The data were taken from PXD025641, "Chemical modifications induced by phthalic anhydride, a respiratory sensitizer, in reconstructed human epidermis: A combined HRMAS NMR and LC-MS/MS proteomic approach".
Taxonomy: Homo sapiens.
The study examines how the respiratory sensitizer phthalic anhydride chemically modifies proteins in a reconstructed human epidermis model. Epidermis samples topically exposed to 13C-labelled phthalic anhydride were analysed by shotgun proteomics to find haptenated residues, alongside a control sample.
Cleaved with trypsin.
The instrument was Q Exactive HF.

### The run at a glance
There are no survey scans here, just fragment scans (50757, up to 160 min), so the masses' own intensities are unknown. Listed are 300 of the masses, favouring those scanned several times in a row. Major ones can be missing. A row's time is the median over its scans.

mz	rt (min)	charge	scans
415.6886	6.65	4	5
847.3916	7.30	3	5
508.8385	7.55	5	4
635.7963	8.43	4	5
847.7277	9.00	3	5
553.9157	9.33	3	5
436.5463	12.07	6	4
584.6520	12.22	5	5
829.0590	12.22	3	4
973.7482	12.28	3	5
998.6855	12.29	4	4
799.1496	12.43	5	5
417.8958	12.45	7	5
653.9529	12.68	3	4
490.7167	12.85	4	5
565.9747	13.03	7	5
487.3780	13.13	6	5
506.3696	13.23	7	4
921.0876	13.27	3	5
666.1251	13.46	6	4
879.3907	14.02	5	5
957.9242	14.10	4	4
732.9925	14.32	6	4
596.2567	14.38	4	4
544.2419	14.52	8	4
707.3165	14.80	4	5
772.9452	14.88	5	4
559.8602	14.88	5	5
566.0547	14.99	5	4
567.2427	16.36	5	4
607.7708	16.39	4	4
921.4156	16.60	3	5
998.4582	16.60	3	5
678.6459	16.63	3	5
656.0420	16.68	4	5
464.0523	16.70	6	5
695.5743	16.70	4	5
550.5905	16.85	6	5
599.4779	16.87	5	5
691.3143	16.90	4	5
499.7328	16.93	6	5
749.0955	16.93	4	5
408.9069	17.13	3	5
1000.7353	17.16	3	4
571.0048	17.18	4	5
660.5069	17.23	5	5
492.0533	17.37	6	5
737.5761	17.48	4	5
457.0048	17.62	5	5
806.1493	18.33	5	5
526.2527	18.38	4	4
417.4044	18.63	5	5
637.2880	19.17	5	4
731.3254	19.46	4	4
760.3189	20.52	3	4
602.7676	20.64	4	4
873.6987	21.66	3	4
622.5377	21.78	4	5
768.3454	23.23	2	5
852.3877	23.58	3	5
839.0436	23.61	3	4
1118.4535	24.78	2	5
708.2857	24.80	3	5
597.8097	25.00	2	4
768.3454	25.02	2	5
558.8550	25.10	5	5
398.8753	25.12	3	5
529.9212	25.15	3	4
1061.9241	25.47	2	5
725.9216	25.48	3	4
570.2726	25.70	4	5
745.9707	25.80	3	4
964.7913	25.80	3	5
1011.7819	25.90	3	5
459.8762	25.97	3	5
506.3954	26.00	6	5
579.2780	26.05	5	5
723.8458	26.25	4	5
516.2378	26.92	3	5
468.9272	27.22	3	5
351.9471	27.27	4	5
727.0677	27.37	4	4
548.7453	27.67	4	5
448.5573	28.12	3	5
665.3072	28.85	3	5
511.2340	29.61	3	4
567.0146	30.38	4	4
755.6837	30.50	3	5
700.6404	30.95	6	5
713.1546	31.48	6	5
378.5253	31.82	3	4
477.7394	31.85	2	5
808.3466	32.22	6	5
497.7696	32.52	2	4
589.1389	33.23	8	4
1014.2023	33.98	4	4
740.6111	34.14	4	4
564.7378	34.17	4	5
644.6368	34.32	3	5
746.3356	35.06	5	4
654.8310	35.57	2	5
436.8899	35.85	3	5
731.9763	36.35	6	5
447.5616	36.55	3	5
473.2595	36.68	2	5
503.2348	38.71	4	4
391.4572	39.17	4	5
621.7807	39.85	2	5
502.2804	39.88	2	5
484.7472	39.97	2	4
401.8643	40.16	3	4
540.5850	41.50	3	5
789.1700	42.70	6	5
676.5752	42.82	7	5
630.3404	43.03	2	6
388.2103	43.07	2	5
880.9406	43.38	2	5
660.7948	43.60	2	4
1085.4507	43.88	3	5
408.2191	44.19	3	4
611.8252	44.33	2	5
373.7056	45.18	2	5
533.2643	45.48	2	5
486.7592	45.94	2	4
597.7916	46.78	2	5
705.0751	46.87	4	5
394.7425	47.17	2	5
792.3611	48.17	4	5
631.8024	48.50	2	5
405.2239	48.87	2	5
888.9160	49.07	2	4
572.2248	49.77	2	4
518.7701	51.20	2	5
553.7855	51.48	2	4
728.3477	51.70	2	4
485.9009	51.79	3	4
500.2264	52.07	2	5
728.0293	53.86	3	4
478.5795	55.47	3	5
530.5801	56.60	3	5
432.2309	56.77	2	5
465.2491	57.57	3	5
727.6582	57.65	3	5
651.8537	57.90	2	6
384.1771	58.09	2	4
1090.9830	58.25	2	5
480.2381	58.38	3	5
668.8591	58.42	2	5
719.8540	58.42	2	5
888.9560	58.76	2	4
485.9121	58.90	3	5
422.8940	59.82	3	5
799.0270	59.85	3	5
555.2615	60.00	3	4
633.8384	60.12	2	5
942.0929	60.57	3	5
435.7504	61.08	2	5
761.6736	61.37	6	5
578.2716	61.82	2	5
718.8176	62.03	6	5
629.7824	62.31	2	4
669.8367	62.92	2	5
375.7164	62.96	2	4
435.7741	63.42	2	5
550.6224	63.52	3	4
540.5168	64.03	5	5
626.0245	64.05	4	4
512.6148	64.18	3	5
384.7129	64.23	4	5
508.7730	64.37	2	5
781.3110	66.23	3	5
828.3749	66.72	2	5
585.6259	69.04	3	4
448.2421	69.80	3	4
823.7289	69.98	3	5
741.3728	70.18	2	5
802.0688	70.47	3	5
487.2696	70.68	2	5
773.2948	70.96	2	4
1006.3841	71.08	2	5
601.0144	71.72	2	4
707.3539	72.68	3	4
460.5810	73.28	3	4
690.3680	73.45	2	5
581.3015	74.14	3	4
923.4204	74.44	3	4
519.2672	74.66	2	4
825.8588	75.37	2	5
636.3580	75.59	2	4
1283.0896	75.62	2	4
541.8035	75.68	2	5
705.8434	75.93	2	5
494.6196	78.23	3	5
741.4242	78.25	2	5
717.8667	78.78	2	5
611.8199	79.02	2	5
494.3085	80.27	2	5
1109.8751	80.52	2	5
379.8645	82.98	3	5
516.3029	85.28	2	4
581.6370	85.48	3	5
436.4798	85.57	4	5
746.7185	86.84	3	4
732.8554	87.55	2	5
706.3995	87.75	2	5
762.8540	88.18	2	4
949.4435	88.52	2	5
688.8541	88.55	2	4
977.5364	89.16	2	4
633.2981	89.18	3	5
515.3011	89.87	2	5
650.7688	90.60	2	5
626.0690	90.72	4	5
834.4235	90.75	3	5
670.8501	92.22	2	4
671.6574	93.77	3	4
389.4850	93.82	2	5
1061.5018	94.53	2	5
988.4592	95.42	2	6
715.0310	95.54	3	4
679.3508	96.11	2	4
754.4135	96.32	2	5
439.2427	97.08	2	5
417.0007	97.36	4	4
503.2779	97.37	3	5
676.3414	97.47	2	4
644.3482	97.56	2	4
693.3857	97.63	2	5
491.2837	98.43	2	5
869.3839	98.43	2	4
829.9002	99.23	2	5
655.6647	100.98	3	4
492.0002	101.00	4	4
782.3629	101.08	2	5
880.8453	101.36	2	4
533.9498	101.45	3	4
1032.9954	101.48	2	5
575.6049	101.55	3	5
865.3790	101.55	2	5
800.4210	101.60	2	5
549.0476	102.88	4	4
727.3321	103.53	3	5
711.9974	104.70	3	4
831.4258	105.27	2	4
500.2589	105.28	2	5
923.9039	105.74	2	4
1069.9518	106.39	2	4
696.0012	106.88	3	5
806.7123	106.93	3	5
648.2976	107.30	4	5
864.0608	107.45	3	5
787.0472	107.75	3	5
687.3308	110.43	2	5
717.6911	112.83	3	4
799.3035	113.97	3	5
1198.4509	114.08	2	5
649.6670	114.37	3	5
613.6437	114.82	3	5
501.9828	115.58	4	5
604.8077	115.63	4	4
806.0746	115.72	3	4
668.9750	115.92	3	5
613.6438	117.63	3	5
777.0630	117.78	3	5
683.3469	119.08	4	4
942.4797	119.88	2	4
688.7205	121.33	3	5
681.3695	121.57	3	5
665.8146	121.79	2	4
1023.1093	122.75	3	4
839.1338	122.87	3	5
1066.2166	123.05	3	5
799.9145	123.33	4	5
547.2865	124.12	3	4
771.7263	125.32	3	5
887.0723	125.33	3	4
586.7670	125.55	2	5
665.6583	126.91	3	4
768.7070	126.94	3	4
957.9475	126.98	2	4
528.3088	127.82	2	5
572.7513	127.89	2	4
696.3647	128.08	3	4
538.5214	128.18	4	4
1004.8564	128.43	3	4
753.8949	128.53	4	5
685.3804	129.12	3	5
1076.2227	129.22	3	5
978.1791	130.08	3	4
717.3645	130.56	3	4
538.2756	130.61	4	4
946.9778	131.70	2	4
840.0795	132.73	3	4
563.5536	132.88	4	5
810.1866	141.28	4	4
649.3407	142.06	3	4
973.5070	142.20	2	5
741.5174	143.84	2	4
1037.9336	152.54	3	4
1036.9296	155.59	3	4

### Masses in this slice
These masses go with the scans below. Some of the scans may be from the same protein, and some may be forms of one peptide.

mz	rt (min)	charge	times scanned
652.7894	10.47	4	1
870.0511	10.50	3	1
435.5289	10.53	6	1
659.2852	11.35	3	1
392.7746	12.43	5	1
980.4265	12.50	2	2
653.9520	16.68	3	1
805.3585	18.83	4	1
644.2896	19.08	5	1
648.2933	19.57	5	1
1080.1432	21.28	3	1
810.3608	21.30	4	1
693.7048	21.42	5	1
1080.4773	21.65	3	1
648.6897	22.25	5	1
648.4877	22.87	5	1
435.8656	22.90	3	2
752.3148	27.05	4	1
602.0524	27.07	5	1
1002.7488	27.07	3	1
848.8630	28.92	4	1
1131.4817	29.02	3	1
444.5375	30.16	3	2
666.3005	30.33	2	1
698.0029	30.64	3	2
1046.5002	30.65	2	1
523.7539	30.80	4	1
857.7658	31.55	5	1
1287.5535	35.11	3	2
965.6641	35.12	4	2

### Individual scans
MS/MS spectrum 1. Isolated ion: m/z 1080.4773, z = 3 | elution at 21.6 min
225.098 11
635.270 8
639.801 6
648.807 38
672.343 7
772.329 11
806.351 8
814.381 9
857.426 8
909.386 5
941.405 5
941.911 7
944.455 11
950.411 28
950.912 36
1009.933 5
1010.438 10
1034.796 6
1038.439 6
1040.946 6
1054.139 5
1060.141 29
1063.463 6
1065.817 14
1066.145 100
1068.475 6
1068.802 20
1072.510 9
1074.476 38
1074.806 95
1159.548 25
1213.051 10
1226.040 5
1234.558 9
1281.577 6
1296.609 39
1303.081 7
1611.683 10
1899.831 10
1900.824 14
Leading candidate: HSWSHHHEASTQADSSRHSQSGQGQSAGPR at M+2
P(correct): 65%
Competing matches: HSWSHHHEASTQ(+0.98)ADSSRHSQSGQGQSAGPR at M+1, probability 15%; HSWSHHHEASTQADSSRHSQ(+0.98)SGQGQSAGPR at M+1, probability 5%
Annotated peaks for the first candidate:
- 672.343: y7
- 857.426: y9
- 944.455: y10
- 1072.510: y11
- 1159.548: y12
- 1296.609: y13
- 648.807: y13²⁺
- 225.098: b2
- 635.270: b5
- 772.329: b6
- 909.386: b7
- 1038.439: b8
- 1611.683: b14
- 639.801: y13-H2O²⁺
- 1010.438: a8

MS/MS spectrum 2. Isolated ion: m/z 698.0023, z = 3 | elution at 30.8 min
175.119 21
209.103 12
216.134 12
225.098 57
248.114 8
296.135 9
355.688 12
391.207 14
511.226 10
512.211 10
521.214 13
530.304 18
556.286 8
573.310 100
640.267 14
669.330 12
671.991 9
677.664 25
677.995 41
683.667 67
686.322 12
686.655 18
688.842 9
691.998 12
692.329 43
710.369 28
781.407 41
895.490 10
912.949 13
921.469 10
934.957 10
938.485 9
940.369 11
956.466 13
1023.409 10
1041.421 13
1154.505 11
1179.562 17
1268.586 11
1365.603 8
Leading candidate: HSASQEGQDTIRGHP(+15.99)GSRR
P(correct): 35%
Annotated peaks:
- 175.119: y1
- 225.098: b2
- 296.135: b3
- 511.226: b5
- 640.267: b6
- 940.369: b9
- 1041.421: b10
- 521.214: b10²⁺
- 1154.505: b11
- 921.469: y8-NH3
- 1023.409: b10-H2O
- 512.211: b10-H2O²⁺
- 691.998: prec-H2O³⁺
- 692.329: prec-NH3³⁺

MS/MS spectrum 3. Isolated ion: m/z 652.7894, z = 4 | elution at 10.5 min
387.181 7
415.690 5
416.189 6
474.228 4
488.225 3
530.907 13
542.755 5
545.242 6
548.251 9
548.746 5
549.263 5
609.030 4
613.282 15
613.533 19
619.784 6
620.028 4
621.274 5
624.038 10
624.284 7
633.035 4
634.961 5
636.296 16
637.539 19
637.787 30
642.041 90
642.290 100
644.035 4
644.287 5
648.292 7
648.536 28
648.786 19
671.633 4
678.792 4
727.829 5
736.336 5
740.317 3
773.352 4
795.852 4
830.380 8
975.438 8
Leading candidate: DGSRHPTSHHEDR(+0.98)AGHGHSAESSR
P(correct): 40%
Annotated peaks:
- 549.263: y5
- 636.296: y6
- 773.352: y7
- 387.181: y7²⁺
- 830.380: y8
- 415.690: y8²⁺
- 548.251: y11²⁺
- 545.242: y15³⁺
- 624.038: y23⁴⁺
- 416.189: b4
- 975.438: b9
- 488.225: b9²⁺
- 621.274: b11²⁺
- 678.792: b12²⁺
- 740.317: y14-NH3²⁺
- 648.292: prec-H2O⁴⁺
- 648.536: prec-NH3⁴⁺
- 624.284: y23⁴⁺ 13C
- 648.786: prec-NH3⁴⁺ 13C

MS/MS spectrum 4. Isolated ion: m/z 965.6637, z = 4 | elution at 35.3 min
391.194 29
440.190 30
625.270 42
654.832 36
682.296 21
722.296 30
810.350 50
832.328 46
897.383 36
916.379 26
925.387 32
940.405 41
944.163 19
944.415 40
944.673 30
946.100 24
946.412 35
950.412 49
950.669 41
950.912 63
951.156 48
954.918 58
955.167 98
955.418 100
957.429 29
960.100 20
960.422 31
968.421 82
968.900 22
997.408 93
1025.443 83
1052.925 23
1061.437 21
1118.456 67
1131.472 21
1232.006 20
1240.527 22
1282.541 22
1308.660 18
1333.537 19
Leading candidate: HSQSGQGQSAGPRTSRN(+0.98)QGSSVSQDSDSQGHSEDSER at M+1
P(correct): 65%
Competing matches: HSQSGQGQSAGPRTSRNQGSSVSQDSDSQGHSEDSER at M+2, probability 20%; HSQSGQGQSAGPRTSRNQ(+0.98)GSSVSQDSDSQGHSEDSER at M+1, probability 5%
Annotated peaks for the first candidate:
- 391.194: y3
- 722.296: y6
- 916.379: y8
- 1131.472: y10
- 1333.537: y12
- 832.328: y15²⁺
- 925.387: y17²⁺
- 968.900: y18²⁺
- 997.408: y19²⁺
- 1061.437: y20²⁺
- 1240.527: y23²⁺
- 440.190: b4
- 625.270: b6
- 682.296: b7
- 810.350: b8
- 897.383: b9
- 968.421: b10
- 1025.443: b11
- 1052.925: y20-NH3²⁺
- 1232.006: y23-NH3²⁺
- 1282.541: y24-NH3²⁺
- 950.412: b10-H2O

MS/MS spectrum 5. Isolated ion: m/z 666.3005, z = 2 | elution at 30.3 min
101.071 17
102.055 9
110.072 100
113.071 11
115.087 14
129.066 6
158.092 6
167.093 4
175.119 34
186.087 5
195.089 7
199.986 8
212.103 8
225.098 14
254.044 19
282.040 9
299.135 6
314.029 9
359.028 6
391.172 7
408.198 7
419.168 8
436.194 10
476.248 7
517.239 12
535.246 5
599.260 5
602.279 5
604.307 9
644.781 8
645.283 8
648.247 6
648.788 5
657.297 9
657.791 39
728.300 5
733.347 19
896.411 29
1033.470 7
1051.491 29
Leading candidate: (+26.02)-QGSHYEQSVDR
P(correct): 75%
Annotated peaks:
- 175.119: y1
- 476.248: y4
- 604.307: y5
- 733.347: y6
- 896.411: y7
- 1033.470: y8
- 517.239: y8²⁺
- 212.103: b2
- 299.135: b3
- 436.194: b4
- 599.260: b5
- 728.300: b6
- 158.092: y1-NH3
- 419.168: b4-NH3
- 408.198: a4
- 657.297: prec-H2O²⁺
- 657.791: prec-NH3²⁺
- 225.098: internal SH
- 101.071: immonium Q
- 102.055: immonium E
- 110.072: immonium H

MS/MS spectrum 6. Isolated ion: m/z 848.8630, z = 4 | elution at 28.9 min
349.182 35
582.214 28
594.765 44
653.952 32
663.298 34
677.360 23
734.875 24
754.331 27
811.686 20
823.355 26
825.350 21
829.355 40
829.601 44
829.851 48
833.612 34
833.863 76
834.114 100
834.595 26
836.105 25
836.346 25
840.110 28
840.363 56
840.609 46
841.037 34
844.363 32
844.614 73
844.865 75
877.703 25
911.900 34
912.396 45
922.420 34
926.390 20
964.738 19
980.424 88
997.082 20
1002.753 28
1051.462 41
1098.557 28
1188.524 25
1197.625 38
Leading candidate: QTRN(+0.98)DEQSGDGSRHSWSHHHEASTQADSSR at M+1
P(correct): 45%
Competing matches: Q(+0.98)TRNDEQSGDGSRHSWSHHHEASTQADSSR at M+1, probability 25%; QTRNDEQ(+0.98)SGDGSRHSWSHHHEASTQADSSR at M+1, probability 10%; QTRNDEQSGDGSRHSWSHHHEASTQADSSR at M+2, probability 10%
Annotated peaks for the first candidate:
- 349.182: y3
- 663.298: y6
- 922.420: y9
- 1051.462: y10
- 1188.524: y11
- 594.765: y11²⁺
- 911.900: y16²⁺
- 980.424: y17²⁺
- 653.952: y17³⁺
- 840.363: y23³⁺
- 1002.753: y27³⁺
- 844.363: prec-NH3⁴⁺
- 844.614: prec-NH3⁴⁺ 13C
- 844.865: prec-NH3⁴⁺ 13C2
- 912.396: y16²⁺ 13C

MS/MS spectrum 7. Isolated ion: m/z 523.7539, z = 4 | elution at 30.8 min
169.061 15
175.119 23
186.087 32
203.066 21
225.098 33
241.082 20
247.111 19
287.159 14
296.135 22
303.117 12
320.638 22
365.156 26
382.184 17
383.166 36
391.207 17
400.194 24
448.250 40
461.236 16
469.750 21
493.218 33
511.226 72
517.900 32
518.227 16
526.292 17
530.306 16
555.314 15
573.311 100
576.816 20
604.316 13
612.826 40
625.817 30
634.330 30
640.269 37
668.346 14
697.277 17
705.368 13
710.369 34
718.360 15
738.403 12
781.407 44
Leading candidate: HSASQEGQDTIRGHP(+15.99)GSRR
P(correct): 65%
Annotated peaks:
- 175.119: y1
- 469.750: y8²⁺
- 526.292: y9²⁺
- 576.816: y10²⁺
- 634.330: y11²⁺
- 225.098: b2
- 296.135: b3
- 383.166: b4
- 511.226: b5
- 640.269: b6
- 320.638: b6²⁺
- 461.236: y8-NH3²⁺
- 625.817: y11-NH3²⁺
- 718.360: y13-NH3²⁺
- 365.156: b4-H2O
- 493.218: b5-H2O
- 247.111: b5-H2O²⁺
- 186.087: internal GQ

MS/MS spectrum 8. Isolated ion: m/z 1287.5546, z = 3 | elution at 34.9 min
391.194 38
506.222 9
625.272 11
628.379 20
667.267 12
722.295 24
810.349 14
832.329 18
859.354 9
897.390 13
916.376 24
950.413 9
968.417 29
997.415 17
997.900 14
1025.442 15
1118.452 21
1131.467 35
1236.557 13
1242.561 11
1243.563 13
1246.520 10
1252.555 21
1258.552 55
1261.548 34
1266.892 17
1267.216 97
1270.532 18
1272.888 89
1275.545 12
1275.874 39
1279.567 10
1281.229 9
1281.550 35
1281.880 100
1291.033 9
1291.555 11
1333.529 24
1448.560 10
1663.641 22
Leading candidate: HSQSGQGQSAGPRTSRN(+0.98)QGSSVSQDSDSQGHSEDSER at M+2
P(correct): 60%
Competing matches: HSQSGQGQSAGPRTSRNQ(+0.98)GSSVSQDSDSQGHSEDSER at M+2, probability 20%; HSQSGQGQSAGPRTSRNQGSSVSQDSDSQGHSEDSER at M+3, probability 5%
Annotated peaks for the first candidate:
- 391.194: y3
- 506.222: y4
- 722.295: y6
- 859.354: y7
- 916.376: y8
- 1131.467: y10
- 1333.529: y12
- 667.267: y12²⁺
- 1448.560: y13
- 1663.641: y15
- 832.329: y15²⁺
- 1291.033: y24²⁺
- 625.272: b6
- 810.349: b8
- 897.390: b9
- 968.417: b10
- 1025.442: b11
- 950.413: b10-H2O

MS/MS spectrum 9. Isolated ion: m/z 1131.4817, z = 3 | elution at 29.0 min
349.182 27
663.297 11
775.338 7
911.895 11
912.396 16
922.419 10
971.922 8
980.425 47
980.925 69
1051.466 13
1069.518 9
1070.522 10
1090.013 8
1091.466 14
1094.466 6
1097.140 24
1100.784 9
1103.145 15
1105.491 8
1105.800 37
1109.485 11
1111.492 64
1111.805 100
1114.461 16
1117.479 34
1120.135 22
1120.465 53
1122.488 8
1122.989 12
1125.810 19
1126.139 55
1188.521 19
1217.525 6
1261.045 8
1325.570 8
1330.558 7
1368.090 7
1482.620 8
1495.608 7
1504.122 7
Leading candidate: QTRN(+0.98)DEQSGDGSRHSWSHHHEASTQADSSR at M+1
P(correct): 50%
Competing matches: QTRNDEQ(+0.98)SGDGSRHSWSHHHEASTQADSSR at M+1, probability 15%; Q(+0.98)TRNDEQSGDGSRHSWSHHHEASTQADSSR at M+1, probability 10%; QTRNDEQSGDGSRHSWSHHHEASTQADSSR at M+2, probability 10%
Annotated peaks for the first candidate:
- 349.182: y3
- 922.419: y9
- 1051.466: y10
- 1188.521: y11
- 1325.570: y12
- 775.338: y14²⁺
- 911.895: y16²⁺
- 980.425: y17²⁺
- 912.396: y16²⁺ 13C
- 980.925: y17²⁺ 13C

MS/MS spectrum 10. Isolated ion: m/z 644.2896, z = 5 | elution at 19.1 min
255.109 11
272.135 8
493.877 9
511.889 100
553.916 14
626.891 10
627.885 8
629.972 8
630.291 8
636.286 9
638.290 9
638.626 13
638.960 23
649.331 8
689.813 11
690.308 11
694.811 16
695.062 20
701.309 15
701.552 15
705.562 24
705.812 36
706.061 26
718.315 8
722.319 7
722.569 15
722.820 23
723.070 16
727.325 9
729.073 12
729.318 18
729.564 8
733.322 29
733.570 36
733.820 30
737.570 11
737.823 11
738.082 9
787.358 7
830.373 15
Leading candidate: GGR(+0.98)QGSYHEQSVDRSGHSGSHHSHTTSQGR
P(correct): 25%
Competing matches: GGRQGSYHEQSVDR(+0.98)SGHSGSHHSHTTSQGR, probability 10%
Annotated peaks for the first candidate:
- 649.331: y6
- 689.813: y13²⁺
- 830.373: y16²⁺
- 553.916: y16³⁺
- 272.135: b3
- 255.109: b3-NH3

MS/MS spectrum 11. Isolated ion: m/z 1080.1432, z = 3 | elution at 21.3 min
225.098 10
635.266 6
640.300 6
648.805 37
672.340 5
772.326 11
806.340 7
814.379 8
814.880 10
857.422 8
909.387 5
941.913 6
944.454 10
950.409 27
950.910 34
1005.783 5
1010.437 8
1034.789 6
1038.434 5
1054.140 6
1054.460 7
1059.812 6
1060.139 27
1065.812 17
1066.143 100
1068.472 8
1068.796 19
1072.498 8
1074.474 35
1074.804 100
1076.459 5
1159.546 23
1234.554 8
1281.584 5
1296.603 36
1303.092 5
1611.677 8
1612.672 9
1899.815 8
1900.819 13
Leading candidate: HSWSHHHEASTQADSSR(+0.98)HSQSGQGQSAGPR
P(correct): 40%
Annotated peaks:
- 672.340: y7
- 857.422: y9
- 944.454: y10
- 1159.546: y12
- 1296.603: y13
- 648.805: y13²⁺
- 814.379: y16²⁺
- 225.098: b2
- 635.266: b5
- 772.326: b6
- 909.387: b7
- 1038.434: b8
- 1611.677: b14
- 806.340: b14²⁺
- 1010.437: a8
- 1074.474: prec-NH3³⁺
- 814.880: y16²⁺ 13C
- 1074.804: prec-NH3³⁺ 13C
- 1612.672: b14 13C

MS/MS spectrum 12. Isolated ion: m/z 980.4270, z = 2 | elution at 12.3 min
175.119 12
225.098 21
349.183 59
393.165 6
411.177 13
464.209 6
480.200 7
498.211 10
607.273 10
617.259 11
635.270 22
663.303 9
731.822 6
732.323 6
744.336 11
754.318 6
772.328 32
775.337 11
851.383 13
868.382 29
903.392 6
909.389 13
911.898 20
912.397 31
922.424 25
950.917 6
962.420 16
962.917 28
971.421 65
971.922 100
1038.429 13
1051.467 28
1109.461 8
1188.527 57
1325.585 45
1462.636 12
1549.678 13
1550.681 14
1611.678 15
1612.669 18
Leading candidate: HSWSHHHEASTQADSSR
P(correct): 99%
Annotated peaks:
- 175.119: y1
- 349.183: y3
- 464.209: y4
- 663.303: y6
- 851.383: y8
- 922.424: y9
- 1051.467: y10
- 1188.527: y11
- 1325.585: y12
- 1462.636: y13
- 731.822: y13²⁺
- 1549.678: y14
- 775.337: y14²⁺
- 868.382: y15²⁺
- 911.898: y16²⁺
- 225.098: b2
- 411.177: b3
- 498.211: b4
- 635.270: b5
- 772.328: b6
- 909.389: b7
- 1038.429: b8
- 1109.461: b9
- 1611.678: b14
- 903.392: y16-NH3²⁺
- 393.165: b3-H2O
- 480.200: b4-H2O
- 617.259: b5-H2O
- 754.318: b6-H2O
- 607.273: a5
- 744.336: a6
- 971.421: prec-H2O²⁺
- 971.922: prec-NH3²⁺
- 732.323: y13²⁺ 13C
- 912.397: y16²⁺ 13C
- 1550.681: y14 13C
- 1612.669: b14 13C

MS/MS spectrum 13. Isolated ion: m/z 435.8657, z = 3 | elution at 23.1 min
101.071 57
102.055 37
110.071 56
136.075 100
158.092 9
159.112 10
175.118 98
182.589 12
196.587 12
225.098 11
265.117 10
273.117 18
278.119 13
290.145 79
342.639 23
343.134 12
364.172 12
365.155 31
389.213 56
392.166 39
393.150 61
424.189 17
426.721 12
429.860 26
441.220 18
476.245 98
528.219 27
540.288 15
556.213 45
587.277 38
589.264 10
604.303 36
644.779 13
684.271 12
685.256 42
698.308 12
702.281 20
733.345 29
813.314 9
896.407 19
Leading candidate: QGSHYEQSVDR
P(correct): 99%
Annotated peaks:
- 175.118: y1
- 290.145: y2
- 389.213: y3
- 476.245: y4
- 604.303: y5
- 733.345: y6
- 896.407: y7
- 589.264: y10²⁺
- 273.117: b3
- 702.281: b6
- 587.277: y5-NH3
- 392.166: b4-H2O
- 393.150: b4-NH3
- 196.587: b4-H2O²⁺
- 556.213: b5-NH3
- 278.119: b5-H2O²⁺
- 684.271: b6-H2O
- 685.256: b6-NH3
- 342.639: b6-H2O²⁺
- 343.134: b6-NH3²⁺
- 813.314: b7-NH3
- 101.071: a1
- 158.092: a2
- 429.860: prec-H2O³⁺
- 225.098: internal SH
- 102.055: immonium E
- 110.071: immonium H
- 136.075: immonium Y

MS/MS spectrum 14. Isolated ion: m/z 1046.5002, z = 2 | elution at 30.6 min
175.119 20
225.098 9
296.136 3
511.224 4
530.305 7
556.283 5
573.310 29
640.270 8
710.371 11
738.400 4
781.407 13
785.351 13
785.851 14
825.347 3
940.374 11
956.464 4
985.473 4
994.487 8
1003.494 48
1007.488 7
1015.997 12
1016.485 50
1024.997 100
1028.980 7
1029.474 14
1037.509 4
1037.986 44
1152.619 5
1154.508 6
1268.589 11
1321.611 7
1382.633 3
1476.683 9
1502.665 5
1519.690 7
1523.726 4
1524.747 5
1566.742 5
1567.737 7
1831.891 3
Leading candidate: HSASQEGQDTIRGHP(+15.99)GSRR
P(correct): 35%
Competing matches: HSASQEGQDTIRGH(+15.99)PGSRR, probability 5%
Annotated peaks for the first candidate:
- 175.119: y1
- 225.098: b2
- 296.136: b3
- 511.224: b5
- 640.270: b6
- 825.347: b8
- 940.374: b9
- 1154.508: b11
- 1037.509: prec-H2O²⁺
- 1037.986: prec-NH3²⁺

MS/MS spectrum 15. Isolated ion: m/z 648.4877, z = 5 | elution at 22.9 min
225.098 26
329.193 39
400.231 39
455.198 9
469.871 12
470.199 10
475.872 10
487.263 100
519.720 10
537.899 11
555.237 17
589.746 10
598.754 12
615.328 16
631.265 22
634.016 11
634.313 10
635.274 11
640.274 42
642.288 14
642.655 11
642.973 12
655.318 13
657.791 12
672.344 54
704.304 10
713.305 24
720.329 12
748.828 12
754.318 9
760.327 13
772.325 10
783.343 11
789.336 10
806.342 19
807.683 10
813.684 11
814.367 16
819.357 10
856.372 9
Compared with scan 12, this peptide measures about 1278.56 Da heavier. Recurring here: scan 12's b2, b5 and b6.
Leading candidate: HSWSHHHEASTQADSSR(+0.98)HSQSGQGQSAGPR
P(correct): 85%
Competing matches: HSWSHHHEASTQADSSRHSQ(+0.98)SGQGQSAGPR, probability 5%
Annotated peaks for the first candidate:
- 329.193: y3
- 400.231: y4
- 487.263: y5
- 615.328: y6
- 672.344: y7
- 225.098: b2
- 635.274: b5
- 772.325: b6
- 455.198: b7²⁺
- 519.720: b8²⁺
- 555.237: b9²⁺
- 598.754: b10²⁺
- 713.305: b12²⁺
- 475.872: b12³⁺
- 748.828: b13²⁺
- 806.342: b14²⁺
- 537.899: b14³⁺
- 813.684: b22³⁺
- 856.372: b23³⁺
- 655.318: y7-NH3
- 754.318: b6-H2O
- 589.746: b10-H2O²⁺
- 640.274: b11-H2O²⁺
- 704.304: b12-H2O²⁺

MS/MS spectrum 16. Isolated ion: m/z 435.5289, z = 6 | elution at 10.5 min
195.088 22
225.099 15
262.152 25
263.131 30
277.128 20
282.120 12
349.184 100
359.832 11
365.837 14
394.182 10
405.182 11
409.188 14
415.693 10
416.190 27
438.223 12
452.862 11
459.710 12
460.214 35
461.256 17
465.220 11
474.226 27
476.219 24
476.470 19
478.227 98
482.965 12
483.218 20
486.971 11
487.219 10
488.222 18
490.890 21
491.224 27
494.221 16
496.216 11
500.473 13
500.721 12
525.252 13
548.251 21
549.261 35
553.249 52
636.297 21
Leading candidate: DGSRHPTSHHEDRAGHGHSAESSR at M+1
P(correct): 90%
Annotated peaks:
- 262.152: y2
- 349.184: y3
- 478.227: y4
- 549.261: y5
- 636.297: y6
- 415.693: y8²⁺
- 548.251: y11²⁺
- 365.837: y11³⁺
- 416.190: b4
- 553.249: b5
- 277.128: b5²⁺
- 488.222: b9²⁺
- 452.862: b12³⁺
- 460.214: y4-H2O
- 525.252: a5
- 195.088: internal GH
- 225.099: internal SH
- 282.120: internal GHS
- 438.223: internal GSRH

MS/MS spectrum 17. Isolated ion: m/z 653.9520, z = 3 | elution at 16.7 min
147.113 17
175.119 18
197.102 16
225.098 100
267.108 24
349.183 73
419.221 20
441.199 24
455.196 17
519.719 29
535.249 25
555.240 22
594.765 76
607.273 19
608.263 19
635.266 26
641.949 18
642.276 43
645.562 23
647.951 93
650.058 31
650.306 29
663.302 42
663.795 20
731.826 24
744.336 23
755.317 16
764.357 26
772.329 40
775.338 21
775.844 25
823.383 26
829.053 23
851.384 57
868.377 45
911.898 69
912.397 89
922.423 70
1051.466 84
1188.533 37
The same neutral mass as scan 12, in a different charge state, but 4 min later. Recurring here: that scan's y8, y9, y10, y11, y13²⁺, y14²⁺, y15²⁺ and y16²⁺.
Leading candidate: HSWSHHHEASTQADSSR
P(correct): 99%
Annotated peaks:
- 175.119: y1
- 349.183: y3
- 535.249: y5
- 663.302: y6
- 764.357: y7
- 851.384: y8
- 922.423: y9
- 1051.466: y10
- 1188.533: y11
- 594.765: y11²⁺
- 731.826: y13²⁺
- 775.338: y14²⁺
- 868.377: y15²⁺
- 911.898: y16²⁺
- 608.263: y16³⁺
- 225.098: b2
- 635.266: b5
- 772.329: b6
- 455.196: b7²⁺
- 519.719: b8²⁺
- 555.240: b9²⁺
- 197.102: a2
- 607.273: a5
- 744.336: a6
- 647.951: prec-H2O³⁺
- 267.108: internal HE
- 775.844: y14²⁺ 13C
- 912.397: y16²⁺ 13C

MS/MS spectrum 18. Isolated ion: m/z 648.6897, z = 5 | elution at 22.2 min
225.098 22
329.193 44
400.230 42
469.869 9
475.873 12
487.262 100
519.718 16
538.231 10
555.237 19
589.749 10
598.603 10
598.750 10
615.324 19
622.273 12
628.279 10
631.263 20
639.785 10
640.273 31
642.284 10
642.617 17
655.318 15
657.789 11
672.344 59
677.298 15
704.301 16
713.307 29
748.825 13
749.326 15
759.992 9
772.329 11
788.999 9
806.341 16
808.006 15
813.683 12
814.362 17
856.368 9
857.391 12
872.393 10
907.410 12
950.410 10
Leading candidate: HSWSHHHEASTQADSSRHSQ(+0.98)SGQGQSAGPR at M+1
P(correct): 55%
Competing matches: HSWSHHHEASTQADSSRHSQSGQ(+0.98)GQSAGPR at M+1, probability 30%
Annotated peaks for the first candidate:
- 329.193: y3
- 400.230: y4
- 487.262: y5
- 615.324: y6
- 672.344: y7
- 907.410: y18²⁺
- 225.098: b2
- 772.329: b6
- 519.718: b8²⁺
- 555.237: b9²⁺
- 598.750: b10²⁺
- 713.307: b12²⁺
- 475.873: b12³⁺
- 748.825: b13²⁺
- 806.341: b14²⁺
- 813.683: b22³⁺
- 856.368: b23³⁺
- 655.318: y7-NH3
- 589.749: b10-H2O²⁺
- 640.273: b11-H2O²⁺
- 704.301: b12-H2O²⁺
- 749.326: b13²⁺ 13C

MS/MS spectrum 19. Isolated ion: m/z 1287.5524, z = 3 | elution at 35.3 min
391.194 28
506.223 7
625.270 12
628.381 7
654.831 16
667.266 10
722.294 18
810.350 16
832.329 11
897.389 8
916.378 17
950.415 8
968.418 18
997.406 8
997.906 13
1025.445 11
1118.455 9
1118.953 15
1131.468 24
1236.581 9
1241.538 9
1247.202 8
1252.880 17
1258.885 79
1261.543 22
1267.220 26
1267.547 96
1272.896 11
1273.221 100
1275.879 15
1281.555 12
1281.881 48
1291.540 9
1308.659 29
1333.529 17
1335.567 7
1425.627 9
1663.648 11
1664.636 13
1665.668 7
Leading candidate: HSQSGQGQSAGPRTSRN(+0.98)QGSSVSQDSDSQGHSEDSER at M+2
P(correct): 50%
Competing matches: HSQSGQGQSAGPRTSRNQGSSVSQDSDSQGHSEDSER at M+3, probability 20%; HSQSGQGQSAGPRTSRNQ(+0.98)GSSVSQDSDSQGHSEDSER at M+2, probability 20%
Annotated peaks for the first candidate:
- 391.194: y3
- 506.223: y4
- 722.294: y6
- 916.378: y8
- 1131.468: y10
- 1333.529: y12
- 667.266: y12²⁺
- 1663.648: y15
- 832.329: y15²⁺
- 997.406: y19²⁺
- 1118.953: y21²⁺
- 625.270: b6
- 810.350: b8
- 897.389: b9
- 968.418: b10
- 1025.445: b11
- 950.415: b10-H2O
- 997.906: y19²⁺ 13C

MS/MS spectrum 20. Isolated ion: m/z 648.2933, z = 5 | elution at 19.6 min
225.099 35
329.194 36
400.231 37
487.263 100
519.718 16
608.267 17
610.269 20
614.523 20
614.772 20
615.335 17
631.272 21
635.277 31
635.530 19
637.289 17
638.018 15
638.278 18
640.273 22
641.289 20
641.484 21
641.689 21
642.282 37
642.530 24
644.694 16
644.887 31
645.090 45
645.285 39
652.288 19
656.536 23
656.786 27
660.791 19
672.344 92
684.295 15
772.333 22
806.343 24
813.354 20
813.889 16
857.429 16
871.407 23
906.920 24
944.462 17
Relative to scan 15, the neutral mass is about 0.97 Da lighter. Shared peaks include that scan's b5, b6, b8²⁺, b14²⁺, y3, y4, y5 and y7. Shifted by that mass, divided by the ion's charge: that scan's b22³⁺ to 813.354.
Leading candidate: HSWSHHHEASTQADSSRHSQSGQGQSAGPR
P(correct): 90%
Annotated peaks:
- 329.194: y3
- 400.231: y4
- 487.263: y5
- 672.344: y7
- 857.429: y9
- 944.462: y10
- 813.889: y16²⁺
- 871.407: y17²⁺
- 906.920: y18²⁺
- 225.099: b2
- 635.277: b5
- 772.333: b6
- 519.718: b8²⁺
- 806.343: b14²⁺
- 813.354: b22³⁺
- 640.273: b11-H2O²⁺
- 644.694: prec-H2O⁵⁺
- 644.887: prec-NH3⁵⁺
- 645.090: prec-NH3⁵⁺ 13C
- 645.285: prec-NH3⁵⁺ 13C2

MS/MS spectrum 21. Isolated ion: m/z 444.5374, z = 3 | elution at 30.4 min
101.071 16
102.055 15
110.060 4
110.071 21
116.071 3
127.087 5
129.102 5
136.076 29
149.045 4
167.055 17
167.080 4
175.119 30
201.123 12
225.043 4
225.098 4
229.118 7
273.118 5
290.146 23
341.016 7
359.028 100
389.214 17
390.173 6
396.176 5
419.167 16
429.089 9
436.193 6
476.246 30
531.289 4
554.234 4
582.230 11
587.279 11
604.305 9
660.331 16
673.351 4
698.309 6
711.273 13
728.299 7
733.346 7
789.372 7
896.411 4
Compared with scan 13, the neutral mass is about 26.02 Da heavier. Recurring here: scan 13's y1, y2, y3, y4, y5, y6 and y7. Moved by the same mass: that scan's b6 to 728.299.
Leading candidate: (+26.02)-QGSHYEQSVDR
P(correct): 85%
Annotated peaks:
- 175.119: y1
- 290.146: y2
- 389.214: y3
- 476.246: y4
- 604.305: y5
- 733.346: y6
- 896.411: y7
- 436.193: b4
- 728.299: b6
- 273.118: y2-NH3
- 587.279: y5-NH3
- 419.167: b4-NH3
- 582.230: b5-NH3
- 711.273: b6-NH3
- 127.087: a1
- 225.098: internal SH
- 101.071: immonium Q
- 102.055: immonium E
- 110.071: immonium H
- 136.076: immonium Y

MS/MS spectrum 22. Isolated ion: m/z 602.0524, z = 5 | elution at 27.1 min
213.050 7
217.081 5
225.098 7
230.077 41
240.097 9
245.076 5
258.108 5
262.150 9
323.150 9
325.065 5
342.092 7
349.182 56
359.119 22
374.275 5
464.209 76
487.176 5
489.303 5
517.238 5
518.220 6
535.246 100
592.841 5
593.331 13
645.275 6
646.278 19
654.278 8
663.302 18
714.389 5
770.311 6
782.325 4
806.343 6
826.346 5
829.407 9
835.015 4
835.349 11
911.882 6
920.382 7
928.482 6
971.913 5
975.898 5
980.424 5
Leading candidate: NDEQSGDGSR(+0.98)HSWSHHHEASTQADSSR
P(correct): 30%
Competing matches: NDEQSGDGSRHSWSHHHEASTQADSSR at M+1, probability 5%
Annotated peaks for the first candidate:
- 262.150: y2
- 349.182: y3
- 464.209: y4
- 535.246: y5
- 663.302: y6
- 980.424: y17²⁺
- 230.077: b2
- 359.119: b3
- 487.176: b4
- 518.220: y5-NH3
- 646.278: y6-NH3
- 323.150: y6-H2O²⁺
- 971.913: y17-NH3²⁺
- 213.050: b2-NH3
- 342.092: b3-NH3
- 217.081: internal DE-CO
- 225.098: internal HS
- 240.097: internal EQ-H2O
- 245.076: internal DE
- 258.108: internal EQ

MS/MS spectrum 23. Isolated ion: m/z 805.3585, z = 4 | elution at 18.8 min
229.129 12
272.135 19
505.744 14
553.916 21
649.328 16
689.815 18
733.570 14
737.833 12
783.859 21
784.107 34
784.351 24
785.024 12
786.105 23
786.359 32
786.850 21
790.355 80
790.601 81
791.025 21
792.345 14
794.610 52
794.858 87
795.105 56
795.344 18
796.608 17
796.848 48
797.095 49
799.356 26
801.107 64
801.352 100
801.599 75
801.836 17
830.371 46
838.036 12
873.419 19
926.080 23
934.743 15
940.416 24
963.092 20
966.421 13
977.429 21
Leading candidate: GGRQGSYHEQ(+0.98)SVDRSGHSGSHHSHTTSQGR at M+1
P(correct): 30%
Competing matches: GGRQ(+0.98)GSYHEQSVDRSGHSGSHHSHTTSQGR at M+1, probability 30%; GGRQGSYHEQSVDRSGHSGSHHSHTTSQGR at M+2, probability 25%
Annotated peaks for the first candidate:
- 649.328: y6
- 873.419: y8
- 505.744: y9²⁺
- 689.815: y13²⁺
- 786.850: y15²⁺
- 830.371: y16²⁺
- 553.916: y16³⁺
- 838.036: y23³⁺
- 940.416: y26³⁺
- 272.135: b6²⁺

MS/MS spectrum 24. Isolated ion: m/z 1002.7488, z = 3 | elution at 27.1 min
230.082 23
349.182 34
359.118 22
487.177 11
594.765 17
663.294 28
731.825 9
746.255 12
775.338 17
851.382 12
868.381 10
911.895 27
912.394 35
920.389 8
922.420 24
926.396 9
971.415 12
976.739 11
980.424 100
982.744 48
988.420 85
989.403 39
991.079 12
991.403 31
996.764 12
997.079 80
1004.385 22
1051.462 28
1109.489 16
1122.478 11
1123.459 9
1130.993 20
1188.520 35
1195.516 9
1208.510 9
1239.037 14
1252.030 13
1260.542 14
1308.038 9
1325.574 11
Relative to scan 12, the neutral mass is about 1046.39 Da heavier. Shared peaks include scan 12's y9, y10, y11, y12, y13²⁺, y14²⁺, y15²⁺ and y16²⁺.
Leading candidate: NDEQSGDGSR(+0.98)HSWSHHHEASTQADSSR
P(correct): 90%
Annotated peaks:
- 349.182: y3
- 851.382: y8
- 922.420: y9
- 1051.462: y10
- 1188.520: y11
- 594.765: y11²⁺
- 1325.574: y12
- 731.825: y13²⁺
- 775.338: y14²⁺
- 868.381: y15²⁺
- 911.895: y16²⁺
- 980.424: y17²⁺
- 1130.993: y20²⁺
- 1260.542: y23²⁺
- 926.396: y25³⁺
- 359.118: b3
- 487.177: b4
- 746.255: b7
- 971.415: y17-H2O²⁺
- 1122.478: y20-NH3²⁺
- 1208.510: y22-NH3²⁺
- 1252.030: y23-NH3²⁺
- 997.079: prec-NH3³⁺
- 912.394: y16²⁺ 13C

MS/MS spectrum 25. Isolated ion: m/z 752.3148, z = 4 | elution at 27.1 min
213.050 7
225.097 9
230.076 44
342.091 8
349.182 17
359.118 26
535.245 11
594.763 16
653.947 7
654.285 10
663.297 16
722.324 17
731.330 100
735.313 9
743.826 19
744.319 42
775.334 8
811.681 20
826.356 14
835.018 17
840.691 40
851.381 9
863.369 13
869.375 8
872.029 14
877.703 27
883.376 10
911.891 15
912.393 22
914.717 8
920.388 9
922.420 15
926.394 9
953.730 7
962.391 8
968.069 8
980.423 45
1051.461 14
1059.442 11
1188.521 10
The same neutral mass as scan 24, at another charge and at about the same time. Recurring here: that scan's y9, y10, y11, y11²⁺, y14²⁺, y16²⁺, y17²⁺ and y25³⁺.
Leading candidate: NDEQSGDGSR(+0.98)HSWSHHHEASTQADSSR
P(correct): 85%
Annotated peaks:
- 349.182: y3
- 535.245: y5
- 663.297: y6
- 851.381: y8
- 922.420: y9
- 1051.461: y10
- 1188.521: y11
- 594.763: y11²⁺
- 775.334: y14²⁺
- 911.891: y16²⁺
- 980.423: y17²⁺
- 653.947: y17³⁺
- 811.681: y22³⁺
- 840.691: y23³⁺
- 883.376: y24³⁺
- 926.394: y25³⁺
- 230.076: b2
- 359.118: b3
- 654.285: y12-H2O²⁺
- 213.050: b2-NH3
- 342.091: b3-NH3
- 225.097: internal HS
- 912.393: y16²⁺ 13C

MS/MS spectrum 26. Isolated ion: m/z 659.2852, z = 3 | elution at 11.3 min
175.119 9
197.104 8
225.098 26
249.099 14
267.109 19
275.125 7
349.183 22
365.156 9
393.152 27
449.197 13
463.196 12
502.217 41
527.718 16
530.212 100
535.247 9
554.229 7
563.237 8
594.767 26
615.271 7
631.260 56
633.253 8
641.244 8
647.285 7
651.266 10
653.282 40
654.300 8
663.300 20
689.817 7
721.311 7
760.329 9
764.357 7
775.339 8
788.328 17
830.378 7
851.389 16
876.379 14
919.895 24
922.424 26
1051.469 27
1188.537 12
Compared with scan 12, the neutral mass is about 15.99 Da heavier. Recurring here: that scan's y1, y3, y6, y8, y9, y10, y11 and y14²⁺. Shifted by that mass, divided by the ion's charge: that scan's b5 to 651.266, b6 to 788.328, y15²⁺ to 876.379, y16²⁺ to 919.895.
Leading candidate: HSW(+15.99)SHHHEASTQADSSR
P(correct): 85%
Annotated peaks:
- 175.119: y1
- 349.183: y3
- 535.247: y5
- 663.300: y6
- 764.357: y7
- 851.389: y8
- 922.424: y9
- 1051.469: y10
- 1188.537: y11
- 594.767: y11²⁺
- 775.339: y14²⁺
- 876.379: y15²⁺
- 919.895: y16²⁺
- 225.098: b2
- 651.266: b5
- 788.328: b6
- 463.196: b7²⁺
- 527.718: b8²⁺
- 563.237: b9²⁺
- 721.311: b12²⁺
- 633.253: b5-H2O
- 554.229: b9-H2O²⁺
- 197.104: a2
- 760.329: a6
- 653.282: prec-H2O³⁺
- 249.099: internal HE-H2O
- 267.109: internal HE
- 275.125: internal HH

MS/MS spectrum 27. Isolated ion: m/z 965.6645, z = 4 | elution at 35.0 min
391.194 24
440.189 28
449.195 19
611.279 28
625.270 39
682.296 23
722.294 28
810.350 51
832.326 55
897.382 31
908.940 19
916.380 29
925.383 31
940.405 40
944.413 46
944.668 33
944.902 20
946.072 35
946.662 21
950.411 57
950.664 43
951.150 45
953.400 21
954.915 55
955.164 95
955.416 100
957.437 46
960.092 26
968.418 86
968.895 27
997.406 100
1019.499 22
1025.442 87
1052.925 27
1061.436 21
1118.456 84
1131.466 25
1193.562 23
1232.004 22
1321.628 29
Leading candidate: HSQSGQGQSAGPRTSRN(+0.98)QGSSVSQDSDSQGHSEDSER at M+1
P(correct): 65%
Competing matches: HSQSGQGQSAGPRTSRNQGSSVSQDSDSQGHSEDSER at M+2, probability 20%; HSQSGQGQSAGPRTSRNQ(+0.98)GSSVSQDSDSQGHSEDSER at M+1, probability 5%
Annotated peaks for the first candidate:
- 391.194: y3
- 722.294: y6
- 916.380: y8
- 1131.466: y10
- 832.326: y15²⁺
- 925.383: y17²⁺
- 968.895: y18²⁺
- 997.406: y19²⁺
- 1061.436: y20²⁺
- 440.189: b4
- 625.270: b6
- 682.296: b7
- 810.350: b8
- 897.382: b9
- 449.195: b9²⁺
- 968.418: b10
- 1025.442: b11
- 1052.925: y20-NH3²⁺
- 1232.004: y23-NH3²⁺
- 950.411: b10-H2O

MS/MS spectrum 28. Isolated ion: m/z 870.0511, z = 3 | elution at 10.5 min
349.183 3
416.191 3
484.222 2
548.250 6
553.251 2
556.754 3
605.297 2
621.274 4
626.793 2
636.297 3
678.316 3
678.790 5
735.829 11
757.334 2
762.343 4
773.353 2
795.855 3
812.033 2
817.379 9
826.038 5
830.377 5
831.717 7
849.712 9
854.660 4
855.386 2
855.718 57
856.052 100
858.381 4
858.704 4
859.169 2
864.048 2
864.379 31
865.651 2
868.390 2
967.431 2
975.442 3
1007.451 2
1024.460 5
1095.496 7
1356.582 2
Leading candidate: DGSRHPTSHHEDR(+0.98)AGHGHSAESSR
P(correct): 90%
Annotated peaks:
- 349.183: y3
- 636.297: y6
- 773.353: y7
- 830.377: y8
- 967.431: y9
- 484.222: y9²⁺
- 1024.460: y10
- 1095.496: y11
- 548.250: y11²⁺
- 626.793: y12²⁺
- 831.717: y23³⁺
- 416.191: b4
- 553.251: b5
- 975.442: b9
- 556.754: b10²⁺
- 621.274: b11²⁺
- 1356.582: b12
- 678.790: b12²⁺
- 757.334: b13²⁺
- 864.048: prec-H2O³⁺
- 864.379: prec-NH3³⁺

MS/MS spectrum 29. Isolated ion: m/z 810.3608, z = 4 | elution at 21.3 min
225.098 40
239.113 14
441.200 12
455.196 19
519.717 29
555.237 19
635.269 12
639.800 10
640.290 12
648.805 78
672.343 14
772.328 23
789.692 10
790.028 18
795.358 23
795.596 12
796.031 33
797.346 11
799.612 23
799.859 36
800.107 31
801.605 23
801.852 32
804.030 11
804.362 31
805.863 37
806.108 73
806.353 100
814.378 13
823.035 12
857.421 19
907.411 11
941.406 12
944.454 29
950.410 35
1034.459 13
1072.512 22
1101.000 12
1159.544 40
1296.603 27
The same neutral mass as scan 15, in a different charge state, but 2 min earlier. The peaks in common include scan 15's b2, b5, b6, b7²⁺, b8²⁺, b9²⁺ and y7.
Leading candidate: HSWSHHHEASTQADSSR(+0.98)HSQSGQGQSAGPR
P(correct): 90%
Annotated peaks:
- 672.343: y7
- 857.421: y9
- 944.454: y10
- 1072.512: y11
- 1159.544: y12
- 1296.603: y13
- 648.805: y13²⁺
- 814.378: y16²⁺
- 907.411: y18²⁺
- 1101.000: y22²⁺
- 823.035: y24³⁺
- 1034.459: y29³⁺
- 225.098: b2
- 635.269: b5
- 772.328: b6
- 455.196: b7²⁺
- 519.717: b8²⁺
- 555.237: b9²⁺
- 639.800: y13-H2O²⁺
- 640.290: y13-NH3²⁺
- 805.863: prec-H2O⁴⁺
- 806.108: prec-NH3⁴⁺
- 806.353: prec-NH3⁴⁺ 13C

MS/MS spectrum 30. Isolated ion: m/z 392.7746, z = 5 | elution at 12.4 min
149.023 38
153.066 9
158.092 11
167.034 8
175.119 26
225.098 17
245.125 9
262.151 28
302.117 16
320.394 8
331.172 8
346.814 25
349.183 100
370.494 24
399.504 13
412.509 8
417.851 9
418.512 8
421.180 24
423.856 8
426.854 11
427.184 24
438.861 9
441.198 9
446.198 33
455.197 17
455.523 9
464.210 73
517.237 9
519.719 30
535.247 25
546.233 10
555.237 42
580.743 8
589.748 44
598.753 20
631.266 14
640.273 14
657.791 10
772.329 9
Same neutral mass as scan 17, at another charge, but 4 min earlier. Recurring here: scan 17's b2, b6, b7²⁺, b8²⁺, b9²⁺, y1, y3 and y5.
Leading candidate: HSWSHHHEASTQADSSR
P(correct): 99%
Annotated peaks:
- 175.119: y1
- 262.151: y2
- 349.183: y3
- 464.210: y4
- 535.247: y5
- 225.098: b2
- 772.329: b6
- 455.197: b7²⁺
- 519.719: b8²⁺
- 346.814: b8³⁺
- 555.237: b9²⁺
- 370.494: b9³⁺
- 598.753: b10²⁺
- 399.504: b10³⁺
- 158.092: y1-NH3
- 245.125: y2-NH3
- 331.172: y3-H2O
- 446.198: y4-H2O
- 546.233: b9-H2O²⁺
- 589.748: b10-H2O²⁺
- 640.273: b11-H2O²⁺

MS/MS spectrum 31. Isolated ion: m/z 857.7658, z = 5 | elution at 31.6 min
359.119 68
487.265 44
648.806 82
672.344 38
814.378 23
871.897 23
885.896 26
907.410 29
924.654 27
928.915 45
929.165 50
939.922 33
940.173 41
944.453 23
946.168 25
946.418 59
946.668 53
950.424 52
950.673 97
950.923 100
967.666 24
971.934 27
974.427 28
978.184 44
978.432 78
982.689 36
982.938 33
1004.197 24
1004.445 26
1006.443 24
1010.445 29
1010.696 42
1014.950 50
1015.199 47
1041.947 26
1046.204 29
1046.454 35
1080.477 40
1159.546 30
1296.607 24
Leading candidate: NDEQSGDGSRHSWSHHHEASTQADSSRHSQ(+0.98)SGQGQSAGPR at M+1
P(correct): 45%
Annotated peaks:
- 487.265: y5
- 672.344: y7
- 944.453: y10
- 814.378: y16²⁺
- 871.897: y17²⁺
- 907.410: y18²⁺
- 359.119: b3

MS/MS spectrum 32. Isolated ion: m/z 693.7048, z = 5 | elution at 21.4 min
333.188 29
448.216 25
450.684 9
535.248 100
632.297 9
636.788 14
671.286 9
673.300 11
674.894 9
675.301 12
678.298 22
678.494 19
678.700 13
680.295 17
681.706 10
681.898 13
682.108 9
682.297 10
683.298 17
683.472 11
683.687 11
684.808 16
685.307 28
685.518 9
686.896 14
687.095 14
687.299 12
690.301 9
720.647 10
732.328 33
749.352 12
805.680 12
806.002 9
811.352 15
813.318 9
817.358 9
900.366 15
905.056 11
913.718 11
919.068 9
Leading candidate: QGSHYEQSVDRSGHSGSHHSHTTSQGRSDASR at M+2
P(correct): 15%
Competing matches: QGSHYEQSVDRSGHSGSHHSHTTSQ(+0.98)GRSDASR at M+1, probability 15%; QGSHYEQ(+0.98)SVDRSGHSGSHHSHTTSQGRSDASR at M+1, probability 15%; Q(+0.98)GSHYEQSVDRSGHSGSHHSHTTSQGRSDASR at M+1, probability 15%
Annotated peaks for the first candidate:
- 333.188: y3
- 448.216: y4
- 535.248: y5
- 632.297: y18³⁺
- 813.318: b7-NH3
- 900.366: b8-NH3
- 450.684: b8-NH3²⁺

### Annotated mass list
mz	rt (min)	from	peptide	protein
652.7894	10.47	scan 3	DGSRHPTSHHEDR(+0.98)AGHGHSAESSR (only a guess)	FLG, if the peptide is right
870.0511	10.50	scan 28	DGSRHPTSHHEDR(+0.98)AGHGHSAESSR	FLG
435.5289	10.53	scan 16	DGSRHPTSHHEDRAGHGHSAESSR at M+1	FLG
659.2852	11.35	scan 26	HSW(+15.99)SHHHEASTQADSSR	FLG
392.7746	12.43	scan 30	HSWSHHHEASTQADSSR	FLG
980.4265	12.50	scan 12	HSWSHHHEASTQADSSR	FLG
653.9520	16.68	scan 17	HSWSHHHEASTQADSSR	FLG
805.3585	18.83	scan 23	GGRQGSYHEQ(+0.98)SVDRSGHSGSHHSHTTSQGR at M+1 (uncertain)	FLG
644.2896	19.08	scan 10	GGR(+0.98)QGSYHEQSVDRSGHSGSHHSHTTSQGR (only a guess)	FLG, if the peptide is right
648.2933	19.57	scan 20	HSWSHHHEASTQADSSRHSQSGQGQSAGPR	FLG
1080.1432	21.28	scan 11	HSWSHHHEASTQADSSR(+0.98)HSQSGQGQSAGPR (only a guess)	FLG, if the peptide is right
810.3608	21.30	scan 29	HSWSHHHEASTQADSSR(+0.98)HSQSGQGQSAGPR	FLG
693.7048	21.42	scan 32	QGSHYEQSVDRSGHSGSHHSHTTSQGRSDASR at M+2 (only a guess)	FLG, if the peptide is right
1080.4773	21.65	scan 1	HSWSHHHEASTQADSSRHSQSGQGQSAGPR at M+2 (uncertain)	FLG
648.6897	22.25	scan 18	HSWSHHHEASTQADSSRHSQ(+0.98)SGQGQSAGPR at M+1 (uncertain)	FLG
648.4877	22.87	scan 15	HSWSHHHEASTQADSSR(+0.98)HSQSGQGQSAGPR (site uncertain)	FLG
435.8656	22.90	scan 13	QGSHYEQSVDR	FLG
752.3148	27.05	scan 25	NDEQSGDGSR(+0.98)HSWSHHHEASTQADSSR	FLG
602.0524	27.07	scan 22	NDEQSGDGSR(+0.98)HSWSHHHEASTQADSSR (only a guess)	FLG, if the peptide is right
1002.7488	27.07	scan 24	NDEQSGDGSR(+0.98)HSWSHHHEASTQADSSR	FLG
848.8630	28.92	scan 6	QTRN(+0.98)DEQSGDGSRHSWSHHHEASTQADSSR at M+1 (uncertain)	FLG
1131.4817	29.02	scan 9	QTRN(+0.98)DEQSGDGSRHSWSHHHEASTQADSSR at M+1 (uncertain)	FLG
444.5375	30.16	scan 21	(+26.02)-QGSHYEQSVDR	FLG
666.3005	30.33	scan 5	(+26.02)-QGSHYEQSVDR (uncertain)	FLG, if the peptide is right
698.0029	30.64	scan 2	HSASQEGQDTIRGHP(+15.99)GSRR (only a guess)	FLG, if the peptide is right
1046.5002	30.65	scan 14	HSASQEGQDTIRGHP(+15.99)GSRR (only a guess)	FLG, if the peptide is right
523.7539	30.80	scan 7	HSASQEGQDTIRGHP(+15.99)GSRR (uncertain)	FLG, if the peptide is right
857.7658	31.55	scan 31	NDEQSGDGSRHSWSHHHEASTQADSSRHSQ(+0.98)SGQGQSAGPR at M+1 (only a guess)	FLG, if the peptide is right
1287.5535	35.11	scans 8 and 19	HSQSGQGQSAGPRTSRN(+0.98)QGSSVSQDSDSQGHSEDSER at M+2 (uncertain)	FLG
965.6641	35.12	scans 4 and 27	HSQSGQGQSAGPRTSRN(+0.98)QGSSVSQDSDSQGHSEDSER at M+1 (uncertain)	FLG

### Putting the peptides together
- Scans 1, 4, 6, 8, 9, 12, 13, 15, 16, 17, 18, 19, 20, 21, 23, 24, 25, 26, 27, 28, 29 and 30: 8 peptides of Filaggrin (FLG, P20930). These scans cover residues 3446-3456, 3488-3554, 3573-3596 and 3767-3796 of its 4061 residues. Scans 2, 3, 5, 7, 10, 11, 14, 22, 31 and 32 may belong here too.